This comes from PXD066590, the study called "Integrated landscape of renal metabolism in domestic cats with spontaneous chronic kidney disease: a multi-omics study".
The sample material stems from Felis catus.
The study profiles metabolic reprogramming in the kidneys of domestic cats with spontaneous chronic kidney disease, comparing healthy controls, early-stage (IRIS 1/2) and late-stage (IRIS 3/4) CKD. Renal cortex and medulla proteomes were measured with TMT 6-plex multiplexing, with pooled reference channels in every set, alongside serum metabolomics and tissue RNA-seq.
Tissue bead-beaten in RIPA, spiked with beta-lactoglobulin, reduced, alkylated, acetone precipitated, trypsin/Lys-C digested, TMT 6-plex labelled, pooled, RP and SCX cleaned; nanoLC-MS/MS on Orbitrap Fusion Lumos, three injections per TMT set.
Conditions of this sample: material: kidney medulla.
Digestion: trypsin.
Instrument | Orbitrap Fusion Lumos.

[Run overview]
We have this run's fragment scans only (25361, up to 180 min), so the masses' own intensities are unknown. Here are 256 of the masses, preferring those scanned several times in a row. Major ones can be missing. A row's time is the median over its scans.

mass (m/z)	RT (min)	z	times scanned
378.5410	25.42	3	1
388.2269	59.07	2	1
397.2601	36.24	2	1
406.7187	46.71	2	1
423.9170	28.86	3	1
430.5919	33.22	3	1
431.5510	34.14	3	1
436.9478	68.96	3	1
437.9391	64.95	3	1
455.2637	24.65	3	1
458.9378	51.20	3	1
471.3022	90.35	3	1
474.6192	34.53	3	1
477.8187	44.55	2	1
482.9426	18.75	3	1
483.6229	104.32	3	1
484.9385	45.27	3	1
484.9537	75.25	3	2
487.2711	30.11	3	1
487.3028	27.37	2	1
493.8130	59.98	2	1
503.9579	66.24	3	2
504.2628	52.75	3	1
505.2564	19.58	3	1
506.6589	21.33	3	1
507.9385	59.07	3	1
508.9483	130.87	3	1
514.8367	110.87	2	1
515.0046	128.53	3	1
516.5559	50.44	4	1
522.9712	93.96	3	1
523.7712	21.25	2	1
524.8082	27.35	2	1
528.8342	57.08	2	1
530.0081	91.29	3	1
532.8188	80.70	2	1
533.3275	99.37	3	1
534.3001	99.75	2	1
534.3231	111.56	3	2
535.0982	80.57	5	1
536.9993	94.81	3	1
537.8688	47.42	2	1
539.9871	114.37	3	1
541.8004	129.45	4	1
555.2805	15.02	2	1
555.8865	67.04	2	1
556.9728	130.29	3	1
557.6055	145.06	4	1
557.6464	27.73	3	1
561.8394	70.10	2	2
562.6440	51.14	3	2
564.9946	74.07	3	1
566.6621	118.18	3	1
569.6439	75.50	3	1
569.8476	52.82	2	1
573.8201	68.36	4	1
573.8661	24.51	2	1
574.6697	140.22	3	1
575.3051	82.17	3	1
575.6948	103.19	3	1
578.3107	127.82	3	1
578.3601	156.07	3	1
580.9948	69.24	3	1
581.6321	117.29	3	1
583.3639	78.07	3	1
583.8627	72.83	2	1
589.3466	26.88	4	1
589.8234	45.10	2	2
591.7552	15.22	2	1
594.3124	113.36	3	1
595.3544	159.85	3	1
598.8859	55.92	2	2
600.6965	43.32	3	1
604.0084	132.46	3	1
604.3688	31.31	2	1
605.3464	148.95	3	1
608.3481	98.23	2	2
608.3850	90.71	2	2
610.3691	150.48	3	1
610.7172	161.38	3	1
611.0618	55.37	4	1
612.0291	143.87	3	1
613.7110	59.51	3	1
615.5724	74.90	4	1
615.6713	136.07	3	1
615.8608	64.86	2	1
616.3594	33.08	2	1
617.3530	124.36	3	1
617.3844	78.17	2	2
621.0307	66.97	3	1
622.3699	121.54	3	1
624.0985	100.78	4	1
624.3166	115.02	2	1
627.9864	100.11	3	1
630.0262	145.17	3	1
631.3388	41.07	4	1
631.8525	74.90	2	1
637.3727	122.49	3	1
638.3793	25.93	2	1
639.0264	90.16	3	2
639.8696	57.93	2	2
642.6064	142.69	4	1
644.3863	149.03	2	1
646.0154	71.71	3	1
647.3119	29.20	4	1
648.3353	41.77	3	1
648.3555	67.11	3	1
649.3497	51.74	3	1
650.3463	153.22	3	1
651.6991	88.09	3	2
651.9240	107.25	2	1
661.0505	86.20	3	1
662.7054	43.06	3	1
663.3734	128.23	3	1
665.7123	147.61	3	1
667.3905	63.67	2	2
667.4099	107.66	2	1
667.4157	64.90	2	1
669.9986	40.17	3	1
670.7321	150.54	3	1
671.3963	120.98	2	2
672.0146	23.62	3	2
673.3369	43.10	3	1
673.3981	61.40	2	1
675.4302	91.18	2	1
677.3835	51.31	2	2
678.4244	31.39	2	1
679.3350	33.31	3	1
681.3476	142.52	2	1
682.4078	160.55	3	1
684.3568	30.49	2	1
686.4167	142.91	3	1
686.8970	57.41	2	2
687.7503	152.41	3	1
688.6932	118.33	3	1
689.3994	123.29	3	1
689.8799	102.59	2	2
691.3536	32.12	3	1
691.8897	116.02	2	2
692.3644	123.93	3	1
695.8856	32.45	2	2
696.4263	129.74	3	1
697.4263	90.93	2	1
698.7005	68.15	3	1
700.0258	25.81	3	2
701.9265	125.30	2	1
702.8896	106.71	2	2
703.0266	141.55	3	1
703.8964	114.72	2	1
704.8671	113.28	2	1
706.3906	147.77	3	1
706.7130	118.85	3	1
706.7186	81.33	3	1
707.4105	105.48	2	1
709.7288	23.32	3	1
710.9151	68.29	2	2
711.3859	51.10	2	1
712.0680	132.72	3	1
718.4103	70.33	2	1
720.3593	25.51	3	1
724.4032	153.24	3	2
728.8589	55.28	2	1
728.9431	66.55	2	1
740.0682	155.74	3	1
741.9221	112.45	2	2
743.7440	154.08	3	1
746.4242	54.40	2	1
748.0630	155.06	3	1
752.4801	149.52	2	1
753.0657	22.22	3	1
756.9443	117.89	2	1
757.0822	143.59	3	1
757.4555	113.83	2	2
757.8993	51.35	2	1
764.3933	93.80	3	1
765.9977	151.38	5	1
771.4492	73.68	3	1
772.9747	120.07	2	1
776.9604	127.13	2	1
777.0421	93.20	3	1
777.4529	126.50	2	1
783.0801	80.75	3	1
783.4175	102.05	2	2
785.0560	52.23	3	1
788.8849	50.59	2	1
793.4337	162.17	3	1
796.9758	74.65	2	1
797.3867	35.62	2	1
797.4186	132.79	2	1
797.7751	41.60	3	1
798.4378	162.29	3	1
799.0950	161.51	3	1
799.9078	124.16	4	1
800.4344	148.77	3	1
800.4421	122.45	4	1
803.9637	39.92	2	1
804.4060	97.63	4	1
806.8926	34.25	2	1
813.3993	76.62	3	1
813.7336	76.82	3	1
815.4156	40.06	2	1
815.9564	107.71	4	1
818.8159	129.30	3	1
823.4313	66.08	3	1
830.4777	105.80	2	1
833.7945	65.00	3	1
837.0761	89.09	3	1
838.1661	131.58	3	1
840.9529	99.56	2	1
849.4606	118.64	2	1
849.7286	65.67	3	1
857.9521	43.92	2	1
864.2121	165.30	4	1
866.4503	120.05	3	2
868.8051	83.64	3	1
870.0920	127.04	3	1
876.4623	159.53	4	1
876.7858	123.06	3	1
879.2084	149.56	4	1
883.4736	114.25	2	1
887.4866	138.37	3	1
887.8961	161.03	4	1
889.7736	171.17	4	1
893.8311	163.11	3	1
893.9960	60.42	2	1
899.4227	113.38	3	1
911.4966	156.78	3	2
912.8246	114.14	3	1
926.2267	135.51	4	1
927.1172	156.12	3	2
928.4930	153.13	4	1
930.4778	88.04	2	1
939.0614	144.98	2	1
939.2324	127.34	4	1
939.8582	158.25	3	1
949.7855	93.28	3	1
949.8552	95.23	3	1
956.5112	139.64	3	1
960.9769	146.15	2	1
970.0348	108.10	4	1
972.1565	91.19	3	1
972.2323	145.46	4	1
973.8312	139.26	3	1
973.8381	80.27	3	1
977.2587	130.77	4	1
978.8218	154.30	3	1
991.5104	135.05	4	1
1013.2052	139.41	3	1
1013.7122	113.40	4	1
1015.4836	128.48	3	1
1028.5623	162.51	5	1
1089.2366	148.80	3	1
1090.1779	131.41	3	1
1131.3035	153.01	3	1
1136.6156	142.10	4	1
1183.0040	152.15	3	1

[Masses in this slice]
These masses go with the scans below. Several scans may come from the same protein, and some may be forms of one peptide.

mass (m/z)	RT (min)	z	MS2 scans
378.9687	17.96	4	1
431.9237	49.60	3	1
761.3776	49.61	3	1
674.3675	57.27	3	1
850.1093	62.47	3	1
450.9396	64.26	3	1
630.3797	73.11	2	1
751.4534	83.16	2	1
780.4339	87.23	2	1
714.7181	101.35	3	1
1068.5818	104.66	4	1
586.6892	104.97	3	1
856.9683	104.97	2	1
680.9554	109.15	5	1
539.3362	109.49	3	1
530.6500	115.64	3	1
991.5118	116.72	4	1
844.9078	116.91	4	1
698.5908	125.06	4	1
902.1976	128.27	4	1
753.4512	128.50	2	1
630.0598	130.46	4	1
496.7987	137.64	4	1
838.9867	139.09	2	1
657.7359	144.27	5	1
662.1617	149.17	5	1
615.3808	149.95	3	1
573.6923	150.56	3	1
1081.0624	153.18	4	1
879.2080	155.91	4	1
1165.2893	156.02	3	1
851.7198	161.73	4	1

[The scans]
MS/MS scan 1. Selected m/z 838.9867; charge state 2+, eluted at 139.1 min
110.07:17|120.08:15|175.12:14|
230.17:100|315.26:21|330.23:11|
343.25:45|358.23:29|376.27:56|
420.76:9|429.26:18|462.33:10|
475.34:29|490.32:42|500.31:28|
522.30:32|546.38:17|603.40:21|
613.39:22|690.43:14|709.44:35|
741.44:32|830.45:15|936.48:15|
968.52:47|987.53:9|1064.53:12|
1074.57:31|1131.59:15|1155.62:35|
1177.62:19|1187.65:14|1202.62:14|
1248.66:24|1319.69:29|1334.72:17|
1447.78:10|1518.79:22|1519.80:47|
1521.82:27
Matches:
#1 (tmt)-LFLSYDYAVK(tmt) (0.99)
From: Prenylcysteine oxidase 1 (PCYOX1, A0ABI7X930)
Assignments:
- 230.17: tag ion
- 376.27: y1
- 968.52: b6
- 343.25: b1
- 490.32: b2
- 709.44: y4
- 1074.57: y7
- 475.34: y2
- 603.40: b3
- 315.26: a1
- 1334.72: y9
- 546.38: y3
- 120.08: immonium F
- 1131.59: b7
- 1202.62: b8
- 1187.65: y8
- 690.43: b4
- 462.33: a2
- 987.53: y6

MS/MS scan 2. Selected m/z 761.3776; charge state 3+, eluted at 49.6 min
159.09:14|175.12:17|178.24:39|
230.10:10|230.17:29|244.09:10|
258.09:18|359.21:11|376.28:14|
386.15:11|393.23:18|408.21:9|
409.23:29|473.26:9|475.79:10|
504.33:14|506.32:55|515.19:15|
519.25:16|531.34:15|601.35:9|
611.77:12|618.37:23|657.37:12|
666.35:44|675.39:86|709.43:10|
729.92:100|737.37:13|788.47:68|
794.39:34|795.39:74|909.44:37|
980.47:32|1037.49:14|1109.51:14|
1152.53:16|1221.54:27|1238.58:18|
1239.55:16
Matches:
#1 (tmt)-TTVSGIPC(cam)QEWGAQEPHR (0.99)
From: Plasminogen (PLG, A0ABI7ZLQ3)
Assignments:
- 675.39: b5
- 788.47: b6
- 794.39: y7
- 980.47: y8
- 230.17: tag ion
- 409.23: y3
- 618.37: b4
- 175.12: y1
- 515.19: internal PC(cam)QE
- 531.34: b3
- 159.09: immonium W
- 1109.51: y9
- 737.37: y6
- 657.37: b5-H2O
- 386.15: internal PC(cam)Q

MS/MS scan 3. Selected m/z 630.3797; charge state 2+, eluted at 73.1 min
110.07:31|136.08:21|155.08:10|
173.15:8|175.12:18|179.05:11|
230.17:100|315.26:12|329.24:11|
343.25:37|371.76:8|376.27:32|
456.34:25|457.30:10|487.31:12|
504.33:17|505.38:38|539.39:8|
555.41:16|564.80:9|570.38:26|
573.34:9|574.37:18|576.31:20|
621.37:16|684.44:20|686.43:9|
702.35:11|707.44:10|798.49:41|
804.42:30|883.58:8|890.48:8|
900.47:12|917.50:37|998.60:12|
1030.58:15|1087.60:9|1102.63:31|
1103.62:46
Matches:
#1 (tmt)-LIVENLSSR (0.99)
From: RRM domain-containing protein (SRSF4, A0ABI8A253)
Assignments:
- 230.17: tag ion
- 798.49: b5
- 917.50: y8
- 343.25: b1
- 804.42: y7
- 456.34: b2
- 684.44: b4
- 576.31: y5
- 175.12: y1
- 621.37: precursor-H2O^2
- 555.41: b3
- 998.60: b7
- 900.47: y8-NH3
- 315.26: a1

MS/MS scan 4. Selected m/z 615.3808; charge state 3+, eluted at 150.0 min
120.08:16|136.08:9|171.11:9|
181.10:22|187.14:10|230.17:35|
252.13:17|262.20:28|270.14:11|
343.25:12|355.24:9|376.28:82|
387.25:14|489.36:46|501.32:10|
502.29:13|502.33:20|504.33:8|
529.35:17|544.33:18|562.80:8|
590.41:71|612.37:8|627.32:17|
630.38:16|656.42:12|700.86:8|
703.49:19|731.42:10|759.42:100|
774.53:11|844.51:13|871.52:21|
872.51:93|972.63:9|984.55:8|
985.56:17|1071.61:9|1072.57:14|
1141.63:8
Matches:
#1 (tmt)-LWTEIPTAITIK(tmt) (0.99)
From: Inositol 1,4,5-trisphosphate receptor (ITPR3, A0ABI7YNJ1)
Assignments:
- 759.42: b4
- 872.51: b5
- 376.28: y1
- 590.41: y3
- 489.36: y2
- 230.17: tag ion
- 703.49: y4
- 252.13: internal PTA-H2O
- 630.38: b3
- 844.51: a5
- 343.25: b1
- 270.14: internal PTA
- 774.53: y5
- 731.42: a4
- 972.63: y7
- 612.37: b3-H2O

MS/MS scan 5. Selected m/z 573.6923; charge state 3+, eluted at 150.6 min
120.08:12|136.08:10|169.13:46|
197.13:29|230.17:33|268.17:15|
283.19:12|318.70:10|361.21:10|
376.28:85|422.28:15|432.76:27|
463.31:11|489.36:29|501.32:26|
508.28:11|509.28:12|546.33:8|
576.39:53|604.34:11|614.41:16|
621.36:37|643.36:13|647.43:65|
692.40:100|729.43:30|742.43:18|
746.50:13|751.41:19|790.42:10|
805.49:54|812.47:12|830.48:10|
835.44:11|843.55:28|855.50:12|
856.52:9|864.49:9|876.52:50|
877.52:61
Matches:
#1 (tmt)-MFLALAPVASIK(tmt) (0.99)
From: Lipase A, lysosomal acid type (LIPA, A0ABI7WC50)
Assignments:
- 692.40: b4
- 376.28: y1
- 647.43: y4
- 805.49: b5
- 576.39: y3
- 876.52: b6
- 169.13: internal PV-CO
- 621.36: b3
- 230.17: tag ion
- 197.13: internal PV
- 489.36: y2
- 843.55: y6
- 422.28: y6^2
- 268.17: internal APV
- 746.50: y5
- 120.08: immonium F
- 508.28: b2
- 361.21: b1

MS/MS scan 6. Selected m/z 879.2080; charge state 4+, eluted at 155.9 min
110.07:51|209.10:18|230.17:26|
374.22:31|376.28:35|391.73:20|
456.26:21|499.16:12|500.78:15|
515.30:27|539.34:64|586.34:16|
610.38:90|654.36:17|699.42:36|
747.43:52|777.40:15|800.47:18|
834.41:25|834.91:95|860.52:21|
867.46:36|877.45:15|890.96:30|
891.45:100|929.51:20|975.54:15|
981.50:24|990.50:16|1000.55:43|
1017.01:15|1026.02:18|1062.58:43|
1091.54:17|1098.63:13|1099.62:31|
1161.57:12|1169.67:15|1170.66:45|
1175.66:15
Matches:
#1 (tmt)-VADALTQAVAHMDDLPTAMSALSDLHAYK(tmt) (0.99)
From: Hemoglobin subunit alpha (HBA, P07405) (or a close relative)
Assignments:
- 610.38: y3
- 539.34: y2
- 747.43: y4
- 110.07: immonium H
- 1062.58: y7
- 699.42: b5
- 867.46: y14^2
- 376.28: y1
- 374.22: y4^2
- 890.96: b15^2
- 515.30: b3
- 230.17: tag ion
- 834.41: b14^2
- 860.52: y5
- 209.10: internal AH
- 800.47: b6
- 586.34: b4
- 1175.66: y8
- 975.54: y6
- 1169.67: b10
- 1017.01: b18-NH3^2
- 1098.63: b9
- 1161.57: b21-NH3^2
- 499.16: internal HMDD

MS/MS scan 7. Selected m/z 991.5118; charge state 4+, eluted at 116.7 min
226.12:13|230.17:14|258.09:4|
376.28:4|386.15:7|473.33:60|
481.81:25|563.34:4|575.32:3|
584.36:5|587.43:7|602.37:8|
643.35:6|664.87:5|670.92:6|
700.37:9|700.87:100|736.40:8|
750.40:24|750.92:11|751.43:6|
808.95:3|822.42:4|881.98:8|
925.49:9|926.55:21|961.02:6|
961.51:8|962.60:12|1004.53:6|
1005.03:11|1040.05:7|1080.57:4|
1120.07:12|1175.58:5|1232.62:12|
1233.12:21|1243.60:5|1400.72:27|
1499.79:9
Matches:
#1 (tmt)-K(tmt)LFDYC(cam)DVPQC(cam)ASASFDC(cam)GK(tmt)PQVEPK(tmt) (0.99)
From: Plasminogen (PLG, A0ABI7ZLQ3)
Assignments:
- 700.87: b7^2
- 473.33: y2
- 1400.72: b7
- 481.81: b4^2
- 750.40: b8^2
- 926.55: y6
- 1233.12: y18^2 isotope
- 230.17: tag ion
- 226.12: internal PQ
- 1120.07: y16^2
- 962.60: b4
- 1232.62: y18^2
- 1005.03: y14^2 isotope
- 1499.79: b8
- 925.49: y12^2
- 961.51: y13^2 isotope
- 602.37: y3
- 881.98: y11^2
- 1040.05: y15^2
- 386.15: internal PQC(cam)
- 587.43: b1
- 961.02: y13^2
- 643.35: b6^2
- 1004.53: y14^2
- 670.92: y8^2
- 584.36: y3-H2O
- 1175.58: y17-NH3^2
- 563.34: b5^2
- 376.28: y1
- 575.32: internal C(cam)GK(tmt)

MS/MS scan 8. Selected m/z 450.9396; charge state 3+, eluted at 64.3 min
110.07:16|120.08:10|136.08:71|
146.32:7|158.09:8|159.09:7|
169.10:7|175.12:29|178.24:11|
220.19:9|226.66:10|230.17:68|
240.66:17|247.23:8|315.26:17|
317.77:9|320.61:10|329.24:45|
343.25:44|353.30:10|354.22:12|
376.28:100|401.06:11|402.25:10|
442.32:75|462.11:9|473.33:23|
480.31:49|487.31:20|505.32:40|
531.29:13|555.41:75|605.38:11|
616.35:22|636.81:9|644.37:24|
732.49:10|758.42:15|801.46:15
Matches:
#1 (tmt)-LHINIENLR (0.99)
From: FHA domain-containing protein (SLMAP, A0ABI7ZV68)
Assignments:
- 230.17: tag ion
- 480.31: b2
- 343.25: b1
- 175.12: y1
- 644.37: y5
- 240.66: b2^2
- 315.26: a1
- 110.07: immonium H
- 758.42: y6
- 531.29: y4
- 354.22: b4^2
- 402.25: y3
- 158.09: y1-NH3

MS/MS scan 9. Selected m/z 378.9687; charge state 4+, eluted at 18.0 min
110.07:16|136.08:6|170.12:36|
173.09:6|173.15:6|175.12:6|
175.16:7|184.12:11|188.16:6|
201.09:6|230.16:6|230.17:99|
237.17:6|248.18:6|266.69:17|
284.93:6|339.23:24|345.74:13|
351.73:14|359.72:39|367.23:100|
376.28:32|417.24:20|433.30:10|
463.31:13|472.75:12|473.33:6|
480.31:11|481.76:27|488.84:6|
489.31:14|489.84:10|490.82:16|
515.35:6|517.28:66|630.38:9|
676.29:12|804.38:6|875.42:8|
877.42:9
Matches:
#1 (tmt)-HIAEDADRK(tmt) (0.99)
From: Tropomyosin 1 (TPM1, A0ABI7YX75)
Assignments:
- 367.23: b1
- 230.17: tag ion
- 517.28: y7^2
- 359.72: y4^2
- 376.28: y1
- 481.76: y6^2
- 339.23: a1
- 417.24: y5^2
- 266.69: y2^2
- 110.07: immonium H
- 472.75: y6-H2O^2
- 480.31: b2
- 184.12: b1^2
- 630.38: y3-NH3
- 201.09: internal AE
- 515.35: y2-NH3
- 173.09: internal AE-CO

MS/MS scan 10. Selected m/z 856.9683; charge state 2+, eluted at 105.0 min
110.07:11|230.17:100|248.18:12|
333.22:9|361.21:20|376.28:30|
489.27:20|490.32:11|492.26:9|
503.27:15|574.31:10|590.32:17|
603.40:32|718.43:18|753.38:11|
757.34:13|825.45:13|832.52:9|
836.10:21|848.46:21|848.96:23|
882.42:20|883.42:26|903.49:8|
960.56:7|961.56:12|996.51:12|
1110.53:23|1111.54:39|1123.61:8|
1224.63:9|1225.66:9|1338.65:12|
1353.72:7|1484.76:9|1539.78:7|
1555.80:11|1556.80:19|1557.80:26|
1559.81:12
Matches:
#1 (tmt)-MQTYEIDLNK(tmt) (0.99)
From: Succinate dehydrogenase [ubiquinone] iron-sulfur subunit, mitochondrial (SDHB, A0ABI7ZAK4)
Assignments:
- 230.17: tag ion
- 603.40: y3
- 376.28: y1
- 848.96: precursor-NH3^2 isotope
- 1110.53: b7
- 848.46: precursor-NH3^2
- 882.42: b5
- 489.27: b2
- 361.21: b1
- 718.43: y4
- 590.32: b3
- 753.38: b4
- 490.32: y2
- 333.22: a1
- 1123.61: y7
- 960.56: y6

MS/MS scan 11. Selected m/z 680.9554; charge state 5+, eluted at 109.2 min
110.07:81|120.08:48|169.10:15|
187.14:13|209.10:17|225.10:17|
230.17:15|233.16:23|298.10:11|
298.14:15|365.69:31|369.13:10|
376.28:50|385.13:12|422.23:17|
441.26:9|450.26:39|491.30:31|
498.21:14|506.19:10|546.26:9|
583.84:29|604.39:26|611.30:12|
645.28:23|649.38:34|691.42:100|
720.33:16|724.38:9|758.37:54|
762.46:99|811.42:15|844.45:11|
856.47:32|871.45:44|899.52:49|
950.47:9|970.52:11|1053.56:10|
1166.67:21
Matches:
#1 FLSHC(cam)LLVTLAC(cam)HHPAEFTPAVHASLDK(tmt) (0.90)
From: Hemoglobin subunit alpha (HBA, P07405) (or a close relative)
Assignments:
- 691.42: y4
- 762.46: y5
- 110.07: immonium H
- 758.37: b6
- 376.28: y1
- 899.52: y6
- 120.08: immonium F
- 871.45: b7
- 450.26: y6^2
- 856.47: y14^2
- 491.30: y2
- 583.84: y9^2
- 604.39: y3
- 645.28: b5
- 233.16: a2
- 1166.67: y9
- 209.10: internal HA
- 225.10: internal SH
- 230.17: tag ion
- 298.14: internal PAE
- 169.10: internal PA
- 498.21: internal LSHC(cam)
- 385.13: internal SHC(cam)
- 970.52: b8
- 298.10: internal HC(cam)
- 506.19: internal AC(cam)HH
- 369.13: internal AC(cam)H
- 1053.56: b9-H2O
- 546.26: internal PAEFT
- 441.26: y6-H2O^2

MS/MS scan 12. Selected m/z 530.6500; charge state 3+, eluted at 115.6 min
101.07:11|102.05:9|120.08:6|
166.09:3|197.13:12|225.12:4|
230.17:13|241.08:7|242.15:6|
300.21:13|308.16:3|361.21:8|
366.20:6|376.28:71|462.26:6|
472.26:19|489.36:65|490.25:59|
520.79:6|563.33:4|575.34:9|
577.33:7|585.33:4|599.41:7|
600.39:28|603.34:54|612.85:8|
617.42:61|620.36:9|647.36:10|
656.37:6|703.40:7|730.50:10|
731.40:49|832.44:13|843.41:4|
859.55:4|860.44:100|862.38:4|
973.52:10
Matches:
#1 (tmt)-MEIQEIQLK(tmt) (0.50)
#2 (tmt)-MELQEIQLK(tmt) (0.50)
Leucine and isoleucine cannot be told apart here.
From: Tropomyosin 1 (TPM1, A0ABI7YX75)
Assignments (best match):
- 860.44: b5
- 376.28: y1
- 489.36: y2
- 617.42: y3
- 490.25: b2
- 603.34: b3
- 731.40: b4
- 600.39: y3-NH3
- 230.17: tag ion
- 832.44: a5
- 101.07: immonium Q
- 973.52: b6
- 730.50: y4
- 575.34: a3
- 102.05: immonium E
- 361.21: b1
- 599.41: y3-H2O
- 703.40: a4
- 242.15: internal IQ
- 462.26: a2
- 843.41: b5-NH3
- 859.55: y5
- 585.33: b3-H2O

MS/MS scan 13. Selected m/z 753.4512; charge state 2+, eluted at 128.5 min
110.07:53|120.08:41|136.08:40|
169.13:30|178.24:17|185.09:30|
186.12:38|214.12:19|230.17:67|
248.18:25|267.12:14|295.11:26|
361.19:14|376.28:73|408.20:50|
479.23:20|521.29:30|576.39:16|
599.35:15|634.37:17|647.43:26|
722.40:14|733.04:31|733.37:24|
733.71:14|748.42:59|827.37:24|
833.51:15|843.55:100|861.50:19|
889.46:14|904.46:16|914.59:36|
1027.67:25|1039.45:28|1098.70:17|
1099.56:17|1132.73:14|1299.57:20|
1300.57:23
Compared with scan 5, the neutral mass is about 213.17 Da lighter. Shared peaks include scan 5's y1, y3, y4 and y6. Moved by the same mass: that scan's b2 to 295.11, b3 to 408.20, b4 to 479.23.
Matches:
#1 M(ox)FLALAPVASIK(tmt) (0.99)
From: Lipase A, lysosomal acid type (LIPA, A0ABI7WC50)
Assignments:
- 843.55: y6
- 376.28: y1
- 230.17: tag ion
- 408.20: b3
- 120.08: immonium F
- 914.59: y7
- 647.43: y4
- 295.11: b2
- 1027.67: y8
- 479.23: b4
- 1098.70: y9
- 576.39: y3
- 599.35: b6-CH4SO
- 267.12: a2

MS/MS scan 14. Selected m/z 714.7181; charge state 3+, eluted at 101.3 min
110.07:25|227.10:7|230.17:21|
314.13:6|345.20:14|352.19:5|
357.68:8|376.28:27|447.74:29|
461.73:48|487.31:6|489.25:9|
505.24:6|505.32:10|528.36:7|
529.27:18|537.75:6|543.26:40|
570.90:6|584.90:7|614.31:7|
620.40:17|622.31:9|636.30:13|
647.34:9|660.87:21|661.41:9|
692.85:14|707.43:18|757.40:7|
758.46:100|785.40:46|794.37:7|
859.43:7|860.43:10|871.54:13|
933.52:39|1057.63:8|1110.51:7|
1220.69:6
Matches:
#1 (tmt)-N(deam)GSPQAHYWLPGVEK(tmt) (0.99)
From: a variant or close relative of Aminopeptidase N (ANPEP, P79171)
Assignments:
- 758.46: y5
- 461.73: b7^2
- 785.40: b6
- 543.26: b8^2
- 376.28: y1
- 110.07: immonium H
- 230.17: tag ion
- 692.85: b10^2
- 345.20: b1
- 871.54: y6
- 636.30: b9^2
- 505.32: y2
- 489.25: b3
- 661.41: y4
- 1057.63: y7
- 757.40: a6
- 1220.69: y8
- 487.31: y2-H2O

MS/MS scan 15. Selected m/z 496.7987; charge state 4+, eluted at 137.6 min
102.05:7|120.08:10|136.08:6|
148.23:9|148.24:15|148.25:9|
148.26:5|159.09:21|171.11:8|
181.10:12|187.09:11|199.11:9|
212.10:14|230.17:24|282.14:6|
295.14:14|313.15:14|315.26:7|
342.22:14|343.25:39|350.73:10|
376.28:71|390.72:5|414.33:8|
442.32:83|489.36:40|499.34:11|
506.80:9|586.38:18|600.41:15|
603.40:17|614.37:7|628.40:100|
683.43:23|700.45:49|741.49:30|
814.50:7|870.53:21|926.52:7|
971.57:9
Matches:
#1 (tmt)-LVWIETPTNPNLK(tmt) via the M+1 peak (0.99)
From: Cystathionine gamma-lyase (CTH, A0ABI7Y2U1)
Assignments:
- 628.40: b3
- 442.32: b2
- 376.28: y1
- 700.45: y4
- 489.36: y2
- 343.25: b1
- 741.49: b4
- 230.17: tag ion
- 683.43: y4-NH3
- 159.09: immonium W
- 870.53: b5
- 586.38: y3-NH3
- 603.40: y3
- 600.41: a3
- 313.15: internal PTN
- 295.14: internal PTN-H2O
- 212.10: internal NP
- 342.22: y4-NH3^2
- 181.10: internal TP-H2O
- 350.73: y4^2
- 199.11: internal TP
- 971.57: b6
- 506.80: y7^2
- 414.33: a2
- 171.11: internal TP-CO
- 102.05: immonium E
- 315.26: a1
- 814.50: y5

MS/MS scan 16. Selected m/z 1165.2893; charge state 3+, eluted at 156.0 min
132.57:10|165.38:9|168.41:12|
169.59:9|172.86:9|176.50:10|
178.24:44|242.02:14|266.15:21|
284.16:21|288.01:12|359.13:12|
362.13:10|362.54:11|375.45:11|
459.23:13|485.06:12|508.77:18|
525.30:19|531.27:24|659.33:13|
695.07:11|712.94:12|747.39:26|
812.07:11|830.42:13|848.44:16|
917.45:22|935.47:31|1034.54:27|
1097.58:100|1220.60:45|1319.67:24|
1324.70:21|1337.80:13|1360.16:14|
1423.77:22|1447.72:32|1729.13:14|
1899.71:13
Matches:
#1 (tmt)-ETWTTSVGEVQPSVLQVVNLPLVEQPVC(cam)R (0.90)
From: Prothrombin (F2, A0ABI7XSQ2)
Assignments:
- 1097.58: y9
- 1220.60: b9
- 1447.72: b11
- 935.47: b6
- 1034.54: b7
- 747.39: b4
- 531.27: y4
- 1319.67: b10
- 917.45: b6-H2O
- 1423.77: y12
- 284.16: internal PSV
- 1324.70: y11
- 266.15: internal PSV-H2O
- 525.30: internal PSVLQ
- 848.44: b5
- 830.42: b5-H2O
- 659.33: y5

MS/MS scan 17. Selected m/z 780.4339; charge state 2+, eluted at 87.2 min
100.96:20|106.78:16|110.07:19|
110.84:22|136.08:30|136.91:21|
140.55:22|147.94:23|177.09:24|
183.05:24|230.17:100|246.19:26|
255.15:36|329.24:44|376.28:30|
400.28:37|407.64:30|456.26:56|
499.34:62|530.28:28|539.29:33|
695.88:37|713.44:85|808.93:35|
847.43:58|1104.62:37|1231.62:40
Matches:
#1 (tmt)-VAVVDYVEPSPR (0.90)
From: thioredoxin-disulfide reductase (NADPH) (TXNRD2, A0ABI7ZHH9)
Assignments:
- 230.17: tag ion
- 713.44: b5
- 499.34: b3
- 847.43: y7
- 456.26: y4
- 329.24: b1
- 1104.62: b8
- 400.28: b2
- 255.15: y2-NH3
- 136.08: immonium Y

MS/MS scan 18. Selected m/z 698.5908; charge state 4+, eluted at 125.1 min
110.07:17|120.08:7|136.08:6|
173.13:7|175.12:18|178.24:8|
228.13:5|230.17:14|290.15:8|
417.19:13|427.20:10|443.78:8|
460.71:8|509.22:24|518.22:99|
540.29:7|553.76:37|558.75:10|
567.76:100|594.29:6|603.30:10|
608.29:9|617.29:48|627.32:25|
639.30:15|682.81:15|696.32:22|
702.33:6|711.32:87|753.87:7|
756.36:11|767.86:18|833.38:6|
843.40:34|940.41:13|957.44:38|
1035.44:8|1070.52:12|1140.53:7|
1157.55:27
Matches:
#1 (tmt)-YMN(deam)GHSDVVMGLVSLNSESLHDR via the M+1 peak (0.90)
From: Cystathionine gamma-lyase (CTH, A0ABI7Y2U1)
Assignments:
- 567.76: b8^2
- 518.22: b7^2
- 711.32: b11^2
- 617.29: b9^2
- 957.44: y8
- 843.40: y7
- 1157.55: y10
- 627.32: y5
- 509.22: b7-H2O^2
- 696.32: b4
- 175.12: y1
- 767.86: b12^2
- 110.07: immonium H
- 682.81: b10^2
- 639.30: b3
- 230.17: tag ion
- 417.19: b5^2
- 940.41: y8-NH3
- 1070.52: y9
- 756.36: y6
- 558.75: b8-H2O^2
- 427.20: y3
- 608.29: b9-H2O^2
- 1035.44: b7
- 460.71: b6^2
- 290.15: y2
- 540.29: y4
- 1140.53: y10-NH3
- 136.08: immonium Y
- 833.38: b5
- 702.33: b11-H2O^2
- 228.13: internal LN

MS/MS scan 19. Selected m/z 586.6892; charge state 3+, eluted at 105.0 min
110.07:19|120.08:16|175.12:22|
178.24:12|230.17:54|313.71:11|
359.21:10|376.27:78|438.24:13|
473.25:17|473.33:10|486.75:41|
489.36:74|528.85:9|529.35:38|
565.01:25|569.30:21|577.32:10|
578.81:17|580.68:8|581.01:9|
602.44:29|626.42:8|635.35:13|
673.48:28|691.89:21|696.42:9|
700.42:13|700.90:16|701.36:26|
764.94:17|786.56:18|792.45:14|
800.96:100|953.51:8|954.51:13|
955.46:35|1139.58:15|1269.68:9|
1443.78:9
Matches:
#1 (tmt)-ENLDRDIALLK(tmt) (0.99)
From: Prothrombin (F2, A0ABI7XSQ2)
Assignments:
- 376.27: y1
- 489.36: y2
- 230.17: tag ion
- 486.75: b6^2
- 529.35: y7^2
- 955.46: b6-NH3
- 602.44: y3
- 673.48: y4
- 701.36: b4
- 691.89: b10^2
- 786.56: y5
- 578.81: b8^2
- 473.25: b2
- 1139.58: b8-NH3
- 700.42: y10^2
- 635.35: b9^2
- 359.21: b1
- 581.01: precursor-NH3^3
- 1269.68: b9
- 580.68: precursor-H2O^3

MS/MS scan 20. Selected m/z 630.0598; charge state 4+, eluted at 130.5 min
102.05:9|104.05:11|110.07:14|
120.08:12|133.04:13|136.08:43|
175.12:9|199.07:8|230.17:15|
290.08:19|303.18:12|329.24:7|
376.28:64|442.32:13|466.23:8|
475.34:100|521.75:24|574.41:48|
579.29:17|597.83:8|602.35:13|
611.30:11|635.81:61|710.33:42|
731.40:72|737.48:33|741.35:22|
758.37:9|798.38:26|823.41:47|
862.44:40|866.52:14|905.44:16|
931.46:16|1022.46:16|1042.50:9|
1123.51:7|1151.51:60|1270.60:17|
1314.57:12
Matches:
#1 (tmt)-EHDFFHLDPNNVIMFEQR (0.99)
From: UDP-N-acetylglucosamine pyrophosphorylase 1 like 1 (UAP1L1, A0ABI7Z7D8)
Assignments:
- 635.81: b8^2
- 823.41: y6
- 710.33: y5
- 798.38: b11^2
- 521.75: b6^2
- 741.35: b10^2
- 1270.60: b8
- 579.29: y4
- 905.44: b5
- 230.17: tag ion
- 110.07: immonium H
- 120.08: immonium F
- 303.18: y2
- 104.05: immonium M
- 611.30: b3
- 175.12: y1
- 758.37: b4
- 102.05: immonium E
- 1042.50: b6

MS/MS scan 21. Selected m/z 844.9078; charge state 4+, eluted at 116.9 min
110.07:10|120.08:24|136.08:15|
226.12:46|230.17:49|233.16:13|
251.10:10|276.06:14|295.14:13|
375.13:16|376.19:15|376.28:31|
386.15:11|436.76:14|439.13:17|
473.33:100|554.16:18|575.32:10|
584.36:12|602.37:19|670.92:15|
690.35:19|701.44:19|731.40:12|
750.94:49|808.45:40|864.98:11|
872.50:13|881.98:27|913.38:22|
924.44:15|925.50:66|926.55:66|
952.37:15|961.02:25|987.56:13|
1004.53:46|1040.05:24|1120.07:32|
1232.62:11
Relative to scan 7, this peptide measures about 586.42 Da lighter. The peaks in common include that scan's y8^2, y11^2, y12^2, y13^2, y14^2, y15^2, y16^2 and y18^2. Shifted by that mass: that scan's b4 to 376.19 (b3 here), b8 to 913.38 (b7 here).
Matches:
#1 LFDYC(cam)DVPQC(cam)ASASFDC(cam)GK(tmt)PQVEPK(tmt) (0.99)
From: Plasminogen (PLG, A0ABI7ZLQ3)
Assignments:
- 473.33: y2
- 926.55: y6
- 925.50: y12^2
- 750.94: y9^2
- 230.17: tag ion
- 1004.53: y14^2
- 226.12: internal PQ
- 808.45: y10^2
- 1120.07: y16^2
- 376.28: y1
- 881.98: y11^2
- 961.02: y13^2
- 1040.05: y15^2
- 120.08: immonium F
- 913.38: b7
- 701.44: y4
- 690.35: internal DC(cam)GK(tmt)
- 602.37: y3
- 554.16: internal DYC(cam)D
- 439.13: internal DYC(cam)
- 375.13: internal C(cam)DV
- 136.08: immonium Y
- 376.19: b3
- 670.92: y8^2
- 276.06: internal C(cam)D
- 233.16: a2
- 584.36: y3-H2O
- 386.15: internal PQC(cam)
- 1232.62: y18^2
- 575.32: internal C(cam)GK(tmt)

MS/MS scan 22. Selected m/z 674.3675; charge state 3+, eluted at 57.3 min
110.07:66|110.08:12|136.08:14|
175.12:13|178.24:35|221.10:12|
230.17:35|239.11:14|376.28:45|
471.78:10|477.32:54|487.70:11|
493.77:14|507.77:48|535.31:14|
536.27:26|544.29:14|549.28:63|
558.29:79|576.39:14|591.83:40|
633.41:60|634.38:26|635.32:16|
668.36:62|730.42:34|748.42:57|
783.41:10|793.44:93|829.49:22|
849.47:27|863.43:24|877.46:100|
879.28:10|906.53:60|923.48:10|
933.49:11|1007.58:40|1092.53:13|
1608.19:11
Matches:
#1 (tmt)-ASFVNEHTIC(cam)GVTK(tmt) (0.99)
From: thioredoxin-disulfide reductase (NADPH) (TXNRD2, A0ABI7ZHH9)
Assignments:
- 877.46: b6
- 793.44: y5
- 558.29: b8^2
- 110.07: immonium H
- 549.28: b8-H2O^2
- 668.36: precursor-H2O^3
- 906.53: y6
- 633.41: y4
- 748.42: b5
- 477.32: y2
- 507.77: b7^2
- 376.28: y1
- 1007.58: y7
- 230.17: tag ion
- 849.47: a6
- 634.38: b4
- 576.39: y3
- 239.11: internal HT
- 535.31: b3
- 221.10: internal HT-H2O

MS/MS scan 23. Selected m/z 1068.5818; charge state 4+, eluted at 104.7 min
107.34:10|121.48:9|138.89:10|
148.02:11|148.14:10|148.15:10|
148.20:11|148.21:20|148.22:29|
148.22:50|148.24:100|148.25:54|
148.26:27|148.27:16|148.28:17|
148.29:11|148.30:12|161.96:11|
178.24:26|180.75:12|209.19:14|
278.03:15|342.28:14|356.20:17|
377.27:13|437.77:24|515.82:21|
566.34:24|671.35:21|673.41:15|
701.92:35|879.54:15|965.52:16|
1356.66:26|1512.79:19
Matches:
#1 (tmt)-K(tmt)ATDGVTLTGINQTGDQALQSK(tmt)PSSDLSVPSNPTR (0.60)
From: Protein kinase C and casein kinase substrate in neurons 2 (PACSIN2, A0ABI7Y6R8), if the peptide is right
Assignments:
- 701.92: b10^2
- 1356.66: y13
- 437.77: b4^2
- 566.34: b7^2
- 515.82: b6^2
- 671.35: y6
- 356.20: y3-NH3
- 673.41: b9^2

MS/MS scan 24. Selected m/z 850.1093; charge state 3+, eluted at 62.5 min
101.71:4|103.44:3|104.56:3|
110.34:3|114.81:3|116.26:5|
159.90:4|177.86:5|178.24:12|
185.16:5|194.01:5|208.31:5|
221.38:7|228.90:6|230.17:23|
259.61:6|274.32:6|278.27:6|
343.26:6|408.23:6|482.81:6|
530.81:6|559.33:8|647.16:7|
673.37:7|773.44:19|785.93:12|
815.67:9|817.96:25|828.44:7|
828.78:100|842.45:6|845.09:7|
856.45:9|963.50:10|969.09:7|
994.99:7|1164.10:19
Matches:
#1 (tmt)-ITDNM(ox)FC(cam)AGYK(tmt)PNEGK(tmt) (0.90)
From: Prothrombin (F2, A0ABI7XSQ2)
Assignments:
- 828.78: precursor-CH4SO^3
- 230.17: tag ion
- 773.44: y5
- 856.45: y11-NH3^2
- 559.33: b3
- 673.37: b4
- 343.26: b1

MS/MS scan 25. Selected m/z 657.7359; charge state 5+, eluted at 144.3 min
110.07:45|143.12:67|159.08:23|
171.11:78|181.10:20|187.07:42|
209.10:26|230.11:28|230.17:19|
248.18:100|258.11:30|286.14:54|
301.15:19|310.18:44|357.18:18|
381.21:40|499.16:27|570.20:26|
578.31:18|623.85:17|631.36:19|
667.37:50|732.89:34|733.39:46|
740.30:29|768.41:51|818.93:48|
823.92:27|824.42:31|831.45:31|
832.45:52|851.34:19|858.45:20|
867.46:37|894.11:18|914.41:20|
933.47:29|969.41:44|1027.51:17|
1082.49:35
Against scan 6, this peptide measures about 229.16 Da lighter. Recurring here: that scan's y14^2. Shifted by that mass: scan 6's b3 to 286.14, b4 to 357.18.
Matches:
#1 VADALTQAVAHMDDLPTAMSALSDLHAYK(tmt) (0.90)
From: Hemoglobin subunit alpha (HBA, P07405) (or a close relative)
Assignments:
- 171.11: b2
- 143.12: a2
- 286.14: b3
- 768.41: y12^2
- 667.37: y10^2
- 818.93: y13^2
- 733.39: y11^2 isotope
- 110.07: immonium H
- 867.46: y14^2
- 732.89: y11^2
- 258.11: internal ADA
- 499.16: internal HMDD
- 858.45: y14-H2O^2
- 230.17: tag ion
- 301.15: internal TQA
- 357.18: b4
- 623.85: y9^2

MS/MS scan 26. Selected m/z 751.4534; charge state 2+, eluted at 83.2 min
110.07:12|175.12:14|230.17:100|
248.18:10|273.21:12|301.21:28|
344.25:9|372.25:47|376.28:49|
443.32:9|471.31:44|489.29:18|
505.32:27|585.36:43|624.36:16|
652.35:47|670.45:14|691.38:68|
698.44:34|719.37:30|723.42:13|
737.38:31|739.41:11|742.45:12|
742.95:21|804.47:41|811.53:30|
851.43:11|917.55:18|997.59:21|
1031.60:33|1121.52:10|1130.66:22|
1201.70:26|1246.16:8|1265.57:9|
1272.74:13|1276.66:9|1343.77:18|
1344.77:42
Matches:
#1 (tmt)-AAVNLLGEEK(tmt) (0.99)
From: Receptor expression-enhancing protein (REEP5, A0ABI7Z3W8)
Assignments:
- 230.17: tag ion
- 691.38: y4
- 376.28: y1
- 372.25: b2
- 471.31: b3
- 585.36: b4
- 804.47: y5
- 698.44: b5
- 1031.60: y7
- 811.53: b6
- 301.21: b1
- 505.32: y2
- 1201.70: y9
- 1130.66: y8
- 997.59: b8
- 742.95: precursor-NH3^2
- 917.55: y6
- 670.45: a5
- 273.21: a1
- 742.45: precursor-H2O^2
- 443.32: a3
- 344.25: a2

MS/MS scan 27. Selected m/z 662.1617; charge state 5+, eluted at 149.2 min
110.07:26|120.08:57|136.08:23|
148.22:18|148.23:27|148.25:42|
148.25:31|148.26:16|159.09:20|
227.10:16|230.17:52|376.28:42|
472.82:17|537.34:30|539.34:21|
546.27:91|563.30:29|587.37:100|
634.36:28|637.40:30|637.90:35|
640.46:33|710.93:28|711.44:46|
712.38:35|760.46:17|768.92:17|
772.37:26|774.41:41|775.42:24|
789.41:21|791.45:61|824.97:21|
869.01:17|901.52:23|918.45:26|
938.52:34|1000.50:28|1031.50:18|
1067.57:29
Matches:
#1 (tmt)-GGSDPETTGIQIWSEVFTVEK(tmt)PGGK(tmt) (0.90)
From: GB1/RHD3-type G domain-containing protein (ATL3, A0ABI8AGF4)
Assignments:
- 587.37: y4
- 546.27: b4
- 120.08: immonium F
- 230.17: tag ion
- 711.44: y9^2 isotope
- 376.28: y1
- 637.90: y8^2 isotope
- 537.34: y6^2
- 637.40: y8^2
- 710.93: y9^2
- 772.37: b6
- 159.09: immonium W
- 472.82: y5^2
- 760.46: y10^2

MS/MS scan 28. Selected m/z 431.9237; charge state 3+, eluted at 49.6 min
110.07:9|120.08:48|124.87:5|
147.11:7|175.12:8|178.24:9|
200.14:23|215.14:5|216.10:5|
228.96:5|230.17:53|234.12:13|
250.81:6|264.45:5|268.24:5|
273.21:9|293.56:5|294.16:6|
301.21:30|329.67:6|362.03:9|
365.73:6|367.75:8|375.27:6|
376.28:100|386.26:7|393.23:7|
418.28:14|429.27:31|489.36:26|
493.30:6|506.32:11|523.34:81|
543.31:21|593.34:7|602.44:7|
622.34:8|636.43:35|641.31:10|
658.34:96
Matches:
#1 (tmt)-AQNDLFK(tmt) (0.99)
From: Aminopeptidase N (ANPEP, P79171)
Assignments:
- 376.28: y1
- 658.34: b4
- 523.34: y2
- 230.17: tag ion
- 120.08: immonium F
- 636.43: y3
- 429.27: b2
- 301.21: b1
- 543.31: b3
- 506.32: y2-NH3
- 641.31: b4-NH3
- 273.21: a1

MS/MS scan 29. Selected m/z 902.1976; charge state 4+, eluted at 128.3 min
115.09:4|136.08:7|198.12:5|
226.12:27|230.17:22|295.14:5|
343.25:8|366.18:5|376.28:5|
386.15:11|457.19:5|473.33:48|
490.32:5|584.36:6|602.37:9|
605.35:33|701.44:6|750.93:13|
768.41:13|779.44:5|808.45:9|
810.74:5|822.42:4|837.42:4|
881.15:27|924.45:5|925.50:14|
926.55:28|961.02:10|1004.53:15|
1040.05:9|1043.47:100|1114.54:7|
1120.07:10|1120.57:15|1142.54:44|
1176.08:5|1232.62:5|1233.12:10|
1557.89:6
Compared with scan 21, the neutral mass is about 229.16 Da heavier. Recurring here: scan 21's y9^2, y10^2, y12^2, y13^2, y14^2, y15^2, y16^2 and y18^2. Shifted by that mass: scan 21's b3 to 605.35, b7 to 1142.54.
Matches:
#1 (tmt)-LFDYC(cam)DVPQC(cam)ASASFDC(cam)GK(tmt)PQVEPK(tmt) (0.99)
From: Plasminogen (PLG, A0ABI7ZLQ3)
Assignments:
- 1043.47: b6
- 473.33: y2
- 1142.54: b7
- 605.35: b3
- 926.55: y6
- 226.12: internal PQ
- 230.17: tag ion
- 1120.57: y16^2 isotope
- 1004.53: y14^2
- 925.50: y12^2
- 750.93: y9^2
- 768.41: b4
- 386.15: internal PQC(cam)
- 1233.12: y18^2 isotope
- 1120.07: y16^2
- 961.02: y13^2
- 1040.05: y15^2
- 808.45: y10^2
- 602.37: y3
- 343.25: b1
- 136.08: immonium Y
- 1114.54: a7
- 584.36: y3-H2O
- 701.44: y4
- 1232.62: y18^2
- 376.28: y1
- 198.12: internal PQ-CO
- 490.32: b2
- 457.19: internal PQC(cam)A

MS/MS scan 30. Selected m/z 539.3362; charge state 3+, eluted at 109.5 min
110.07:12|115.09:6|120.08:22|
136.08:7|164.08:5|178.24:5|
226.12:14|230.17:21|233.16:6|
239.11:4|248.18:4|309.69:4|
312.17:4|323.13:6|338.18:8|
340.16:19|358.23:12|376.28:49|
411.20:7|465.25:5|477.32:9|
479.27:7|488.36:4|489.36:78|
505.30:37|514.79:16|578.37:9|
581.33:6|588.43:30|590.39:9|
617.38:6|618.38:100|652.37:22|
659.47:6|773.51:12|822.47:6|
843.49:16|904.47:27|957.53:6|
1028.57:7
Matches:
#1 (tmt)-QFLPQNAVLK(tmt) (0.99)
From: Lipase A, lysosomal acid type (LIPA, A0ABI7WC50)
Assignments:
- 618.38: b3
- 489.36: y2
- 376.28: y1
- 505.30: b2
- 588.43: y3
- 120.08: immonium F
- 230.17: tag ion
- 340.16: internal PQN
- 843.49: b5
- 226.12: internal PQ
- 773.51: y5
- 358.23: b1
- 590.39: a3
- 1028.57: b7
- 411.20: internal PQNA
- 957.53: b6
- 659.47: y4

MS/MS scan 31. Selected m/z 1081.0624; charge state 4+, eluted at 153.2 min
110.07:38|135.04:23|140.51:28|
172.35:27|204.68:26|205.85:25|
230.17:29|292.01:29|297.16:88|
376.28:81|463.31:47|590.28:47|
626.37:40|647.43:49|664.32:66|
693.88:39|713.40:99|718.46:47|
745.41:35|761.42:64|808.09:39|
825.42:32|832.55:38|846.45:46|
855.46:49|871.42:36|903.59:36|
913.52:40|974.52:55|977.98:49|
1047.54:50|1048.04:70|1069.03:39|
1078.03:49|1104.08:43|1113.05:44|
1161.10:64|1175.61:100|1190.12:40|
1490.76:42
Matches:
#1 (tmt)-VMAVDALASSHPLSTPASEINTPAQISEVFDSISYSK(tmt) (0.90)
From: Aminopeptidase N (ANPEP, P79171)
Assignments:
- 1175.61: y8
- 713.40: y4
- 297.16: internal PAQ
- 376.28: y1
- 1048.04: b19^2 isotope
- 761.42: b13^2
- 1161.10: b21^2
- 1047.54: b19^2
- 855.46: b15^2
- 463.31: y2
- 846.45: b15-H2O^2
- 1104.08: b20^2
- 1490.76: y11
- 626.37: y3
- 913.52: y6
- 110.07: immonium H
- 745.41: b5
- 230.17: tag ion

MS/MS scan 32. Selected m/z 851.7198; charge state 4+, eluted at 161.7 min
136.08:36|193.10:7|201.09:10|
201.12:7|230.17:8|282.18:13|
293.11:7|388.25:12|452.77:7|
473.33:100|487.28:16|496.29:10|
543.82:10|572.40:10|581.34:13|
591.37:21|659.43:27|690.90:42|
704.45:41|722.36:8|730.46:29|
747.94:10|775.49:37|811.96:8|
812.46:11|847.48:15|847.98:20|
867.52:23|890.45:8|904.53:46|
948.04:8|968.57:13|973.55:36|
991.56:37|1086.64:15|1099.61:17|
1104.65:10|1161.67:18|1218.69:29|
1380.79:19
Matches:
#1 (tmt)-LFTLAESLGGYESLAELPAIMTHASVPK(tmt) (0.99)
From: Cystathionine gamma-lyase (CTH, A0ABI7Y2U1)
Assignments:
- 473.33: y2
- 904.53: b6
- 690.90: y11^2
- 704.45: b4
- 775.49: b5
- 991.56: b7
- 136.08: immonium Y
- 973.55: b7-H2O
- 1218.69: b10
- 730.46: y5
- 659.43: y4
- 867.52: y6
- 591.37: b3
- 847.98: y14^2 isotope
- 1380.79: y11
- 1161.67: b9
- 1099.61: y8
- 847.48: y14^2
- 1086.64: b8-H2O
- 282.18: internal LPA
- 968.57: y7
- 812.46: y13^2 isotope
- 1104.65: b8
- 572.40: y3
- 201.09: internal AE
- 230.17: tag ion
- 811.96: y13^2
- 293.11: internal YE
- 201.12: internal SL

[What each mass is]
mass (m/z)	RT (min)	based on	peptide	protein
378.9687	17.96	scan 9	(tmt)-HIAEDADRK(tmt)	TPM1
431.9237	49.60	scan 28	(tmt)-AQNDLFK(tmt)	ANPEP
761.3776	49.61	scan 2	(tmt)-TTVSGIPC(cam)QEWGAQEPHR	PLG
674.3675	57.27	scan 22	(tmt)-ASFVNEHTIC(cam)GVTK(tmt)	TXNRD2
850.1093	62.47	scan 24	(tmt)-ITDNM(ox)FC(cam)AGYK(tmt)PNEGK(tmt)	Prothrombin (A0ABI7XSQ2)
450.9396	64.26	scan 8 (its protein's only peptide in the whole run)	(tmt)-LHINIENLR	SLMAP (rests on one peptide)
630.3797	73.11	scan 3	(tmt)-LIVENLSSR	SRSF4
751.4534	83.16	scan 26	(tmt)-AAVNLLGEEK(tmt)	REEP5
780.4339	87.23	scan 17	(tmt)-VAVVDYVEPSPR	TXNRD2
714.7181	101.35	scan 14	(tmt)-N(deam)GSPQAHYWLPGVEK(tmt)	a variant or close relative of ANPEP
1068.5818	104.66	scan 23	(tmt)-K(tmt)ATDGVTLTGINQTGDQALQSK(tmt)PSSDLSVPSNPTR (uncertain)	PACSIN2, if the peptide is right
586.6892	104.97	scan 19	(tmt)-ENLDRDIALLK(tmt)	Prothrombin (A0ABI7XSQ2)
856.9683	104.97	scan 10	(tmt)-MQTYEIDLNK(tmt)	SDHB
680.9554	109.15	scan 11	FLSHC(cam)LLVTLAC(cam)HHPAEFTPAVHASLDK(tmt)	HBA (or a close relative)
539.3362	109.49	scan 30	(tmt)-QFLPQNAVLK(tmt)	LIPA
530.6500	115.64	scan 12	(tmt)-MEIQEIQLK(tmt) (I or L uncertain)	TPM1
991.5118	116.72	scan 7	(tmt)-K(tmt)LFDYC(cam)DVPQC(cam)ASASFDC(cam)GK(tmt)PQVEPK(tmt)	PLG
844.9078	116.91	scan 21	LFDYC(cam)DVPQC(cam)ASASFDC(cam)GK(tmt)PQVEPK(tmt)	PLG
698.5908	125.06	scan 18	(tmt)-YMN(deam)GHSDVVMGLVSLNSESLHDR via the M+1 peak	CTH
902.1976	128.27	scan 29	(tmt)-LFDYC(cam)DVPQC(cam)ASASFDC(cam)GK(tmt)PQVEPK(tmt)	PLG
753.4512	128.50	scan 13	M(ox)FLALAPVASIK(tmt)	LIPA
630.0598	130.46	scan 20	(tmt)-EHDFFHLDPNNVIMFEQR	UAP1L1
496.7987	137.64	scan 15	(tmt)-LVWIETPTNPNLK(tmt) via the M+1 peak	CTH
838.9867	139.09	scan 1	(tmt)-LFLSYDYAVK(tmt)	PCYOX1
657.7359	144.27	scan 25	VADALTQAVAHMDDLPTAMSALSDLHAYK(tmt)	HBA (or a close relative)
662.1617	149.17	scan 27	(tmt)-GGSDPETTGIQIWSEVFTVEK(tmt)PGGK(tmt)	ATL3
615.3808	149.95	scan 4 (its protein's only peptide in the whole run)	(tmt)-LWTEIPTAITIK(tmt)	ITPR3 (rests on one peptide)
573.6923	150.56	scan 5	(tmt)-MFLALAPVASIK(tmt)	LIPA
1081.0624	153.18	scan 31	(tmt)-VMAVDALASSHPLSTPASEINTPAQISEVFDSISYSK(tmt)	ANPEP
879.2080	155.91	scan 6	(tmt)-VADALTQAVAHMDDLPTAMSALSDLHAYK(tmt)	HBA (or a close relative)
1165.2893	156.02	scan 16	(tmt)-ETWTTSVGEVQPSVLQVVNLPLVEQPVC(cam)R	Prothrombin (A0ABI7XSQ2)
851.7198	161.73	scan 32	(tmt)-LFTLAESLGGYESLAELPAIMTHASVPK(tmt)	CTH

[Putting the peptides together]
- Scans 2, 7, 21 and 29: 3 peptides of Plasminogen (PLG, A0ABI7ZLQ3). These scans cover residues 497-514 and 552-577 of its 812 residues.
- Scans 5, 13 and 30: 2 peptides of Lipase A, lysosomal acid type (LIPA, A0ABI7WC50). These scans cover residues 322-333 and 358-367 of its 517 residues.
- Scans 6, 11 and 25: 2 peptides of Hemoglobin subunit alpha (HBA, P07405). These scans cover residues 62-90 and 100-127 of its 141 residues.
- Scans 9 and 12: 2 peptides of Tropomyosin 1 (TPM1, A0ABI7YX75). These scans cover residues 183-191 and 195-203 of its 326 residues.
- Scans 14, 28 and 31: 3 peptides of Aminopeptidase N (ANPEP, P79171) or of its close relatives.
- Scans 15, 18 and 32: 3 peptides of Cystathionine gamma-lyase (CTH, A0ABI7Y2U1). These scans cover residues 153-165, 213-235 and 334-361 of its 405 residues.
- Scans 16, 19 and 24: 3 peptides of Prothrombin (F2, A0ABI7XSQ2). These scans cover residues 457-467, 509-537 and 544-559 of its 622 residues.
- Scans 17 and 22: 2 peptides of thioredoxin-disulfide reductase (NADPH) (TXNRD2, A0ABI7ZHH9). These scans cover residues 41-52 and 135-148 of its 498 residues.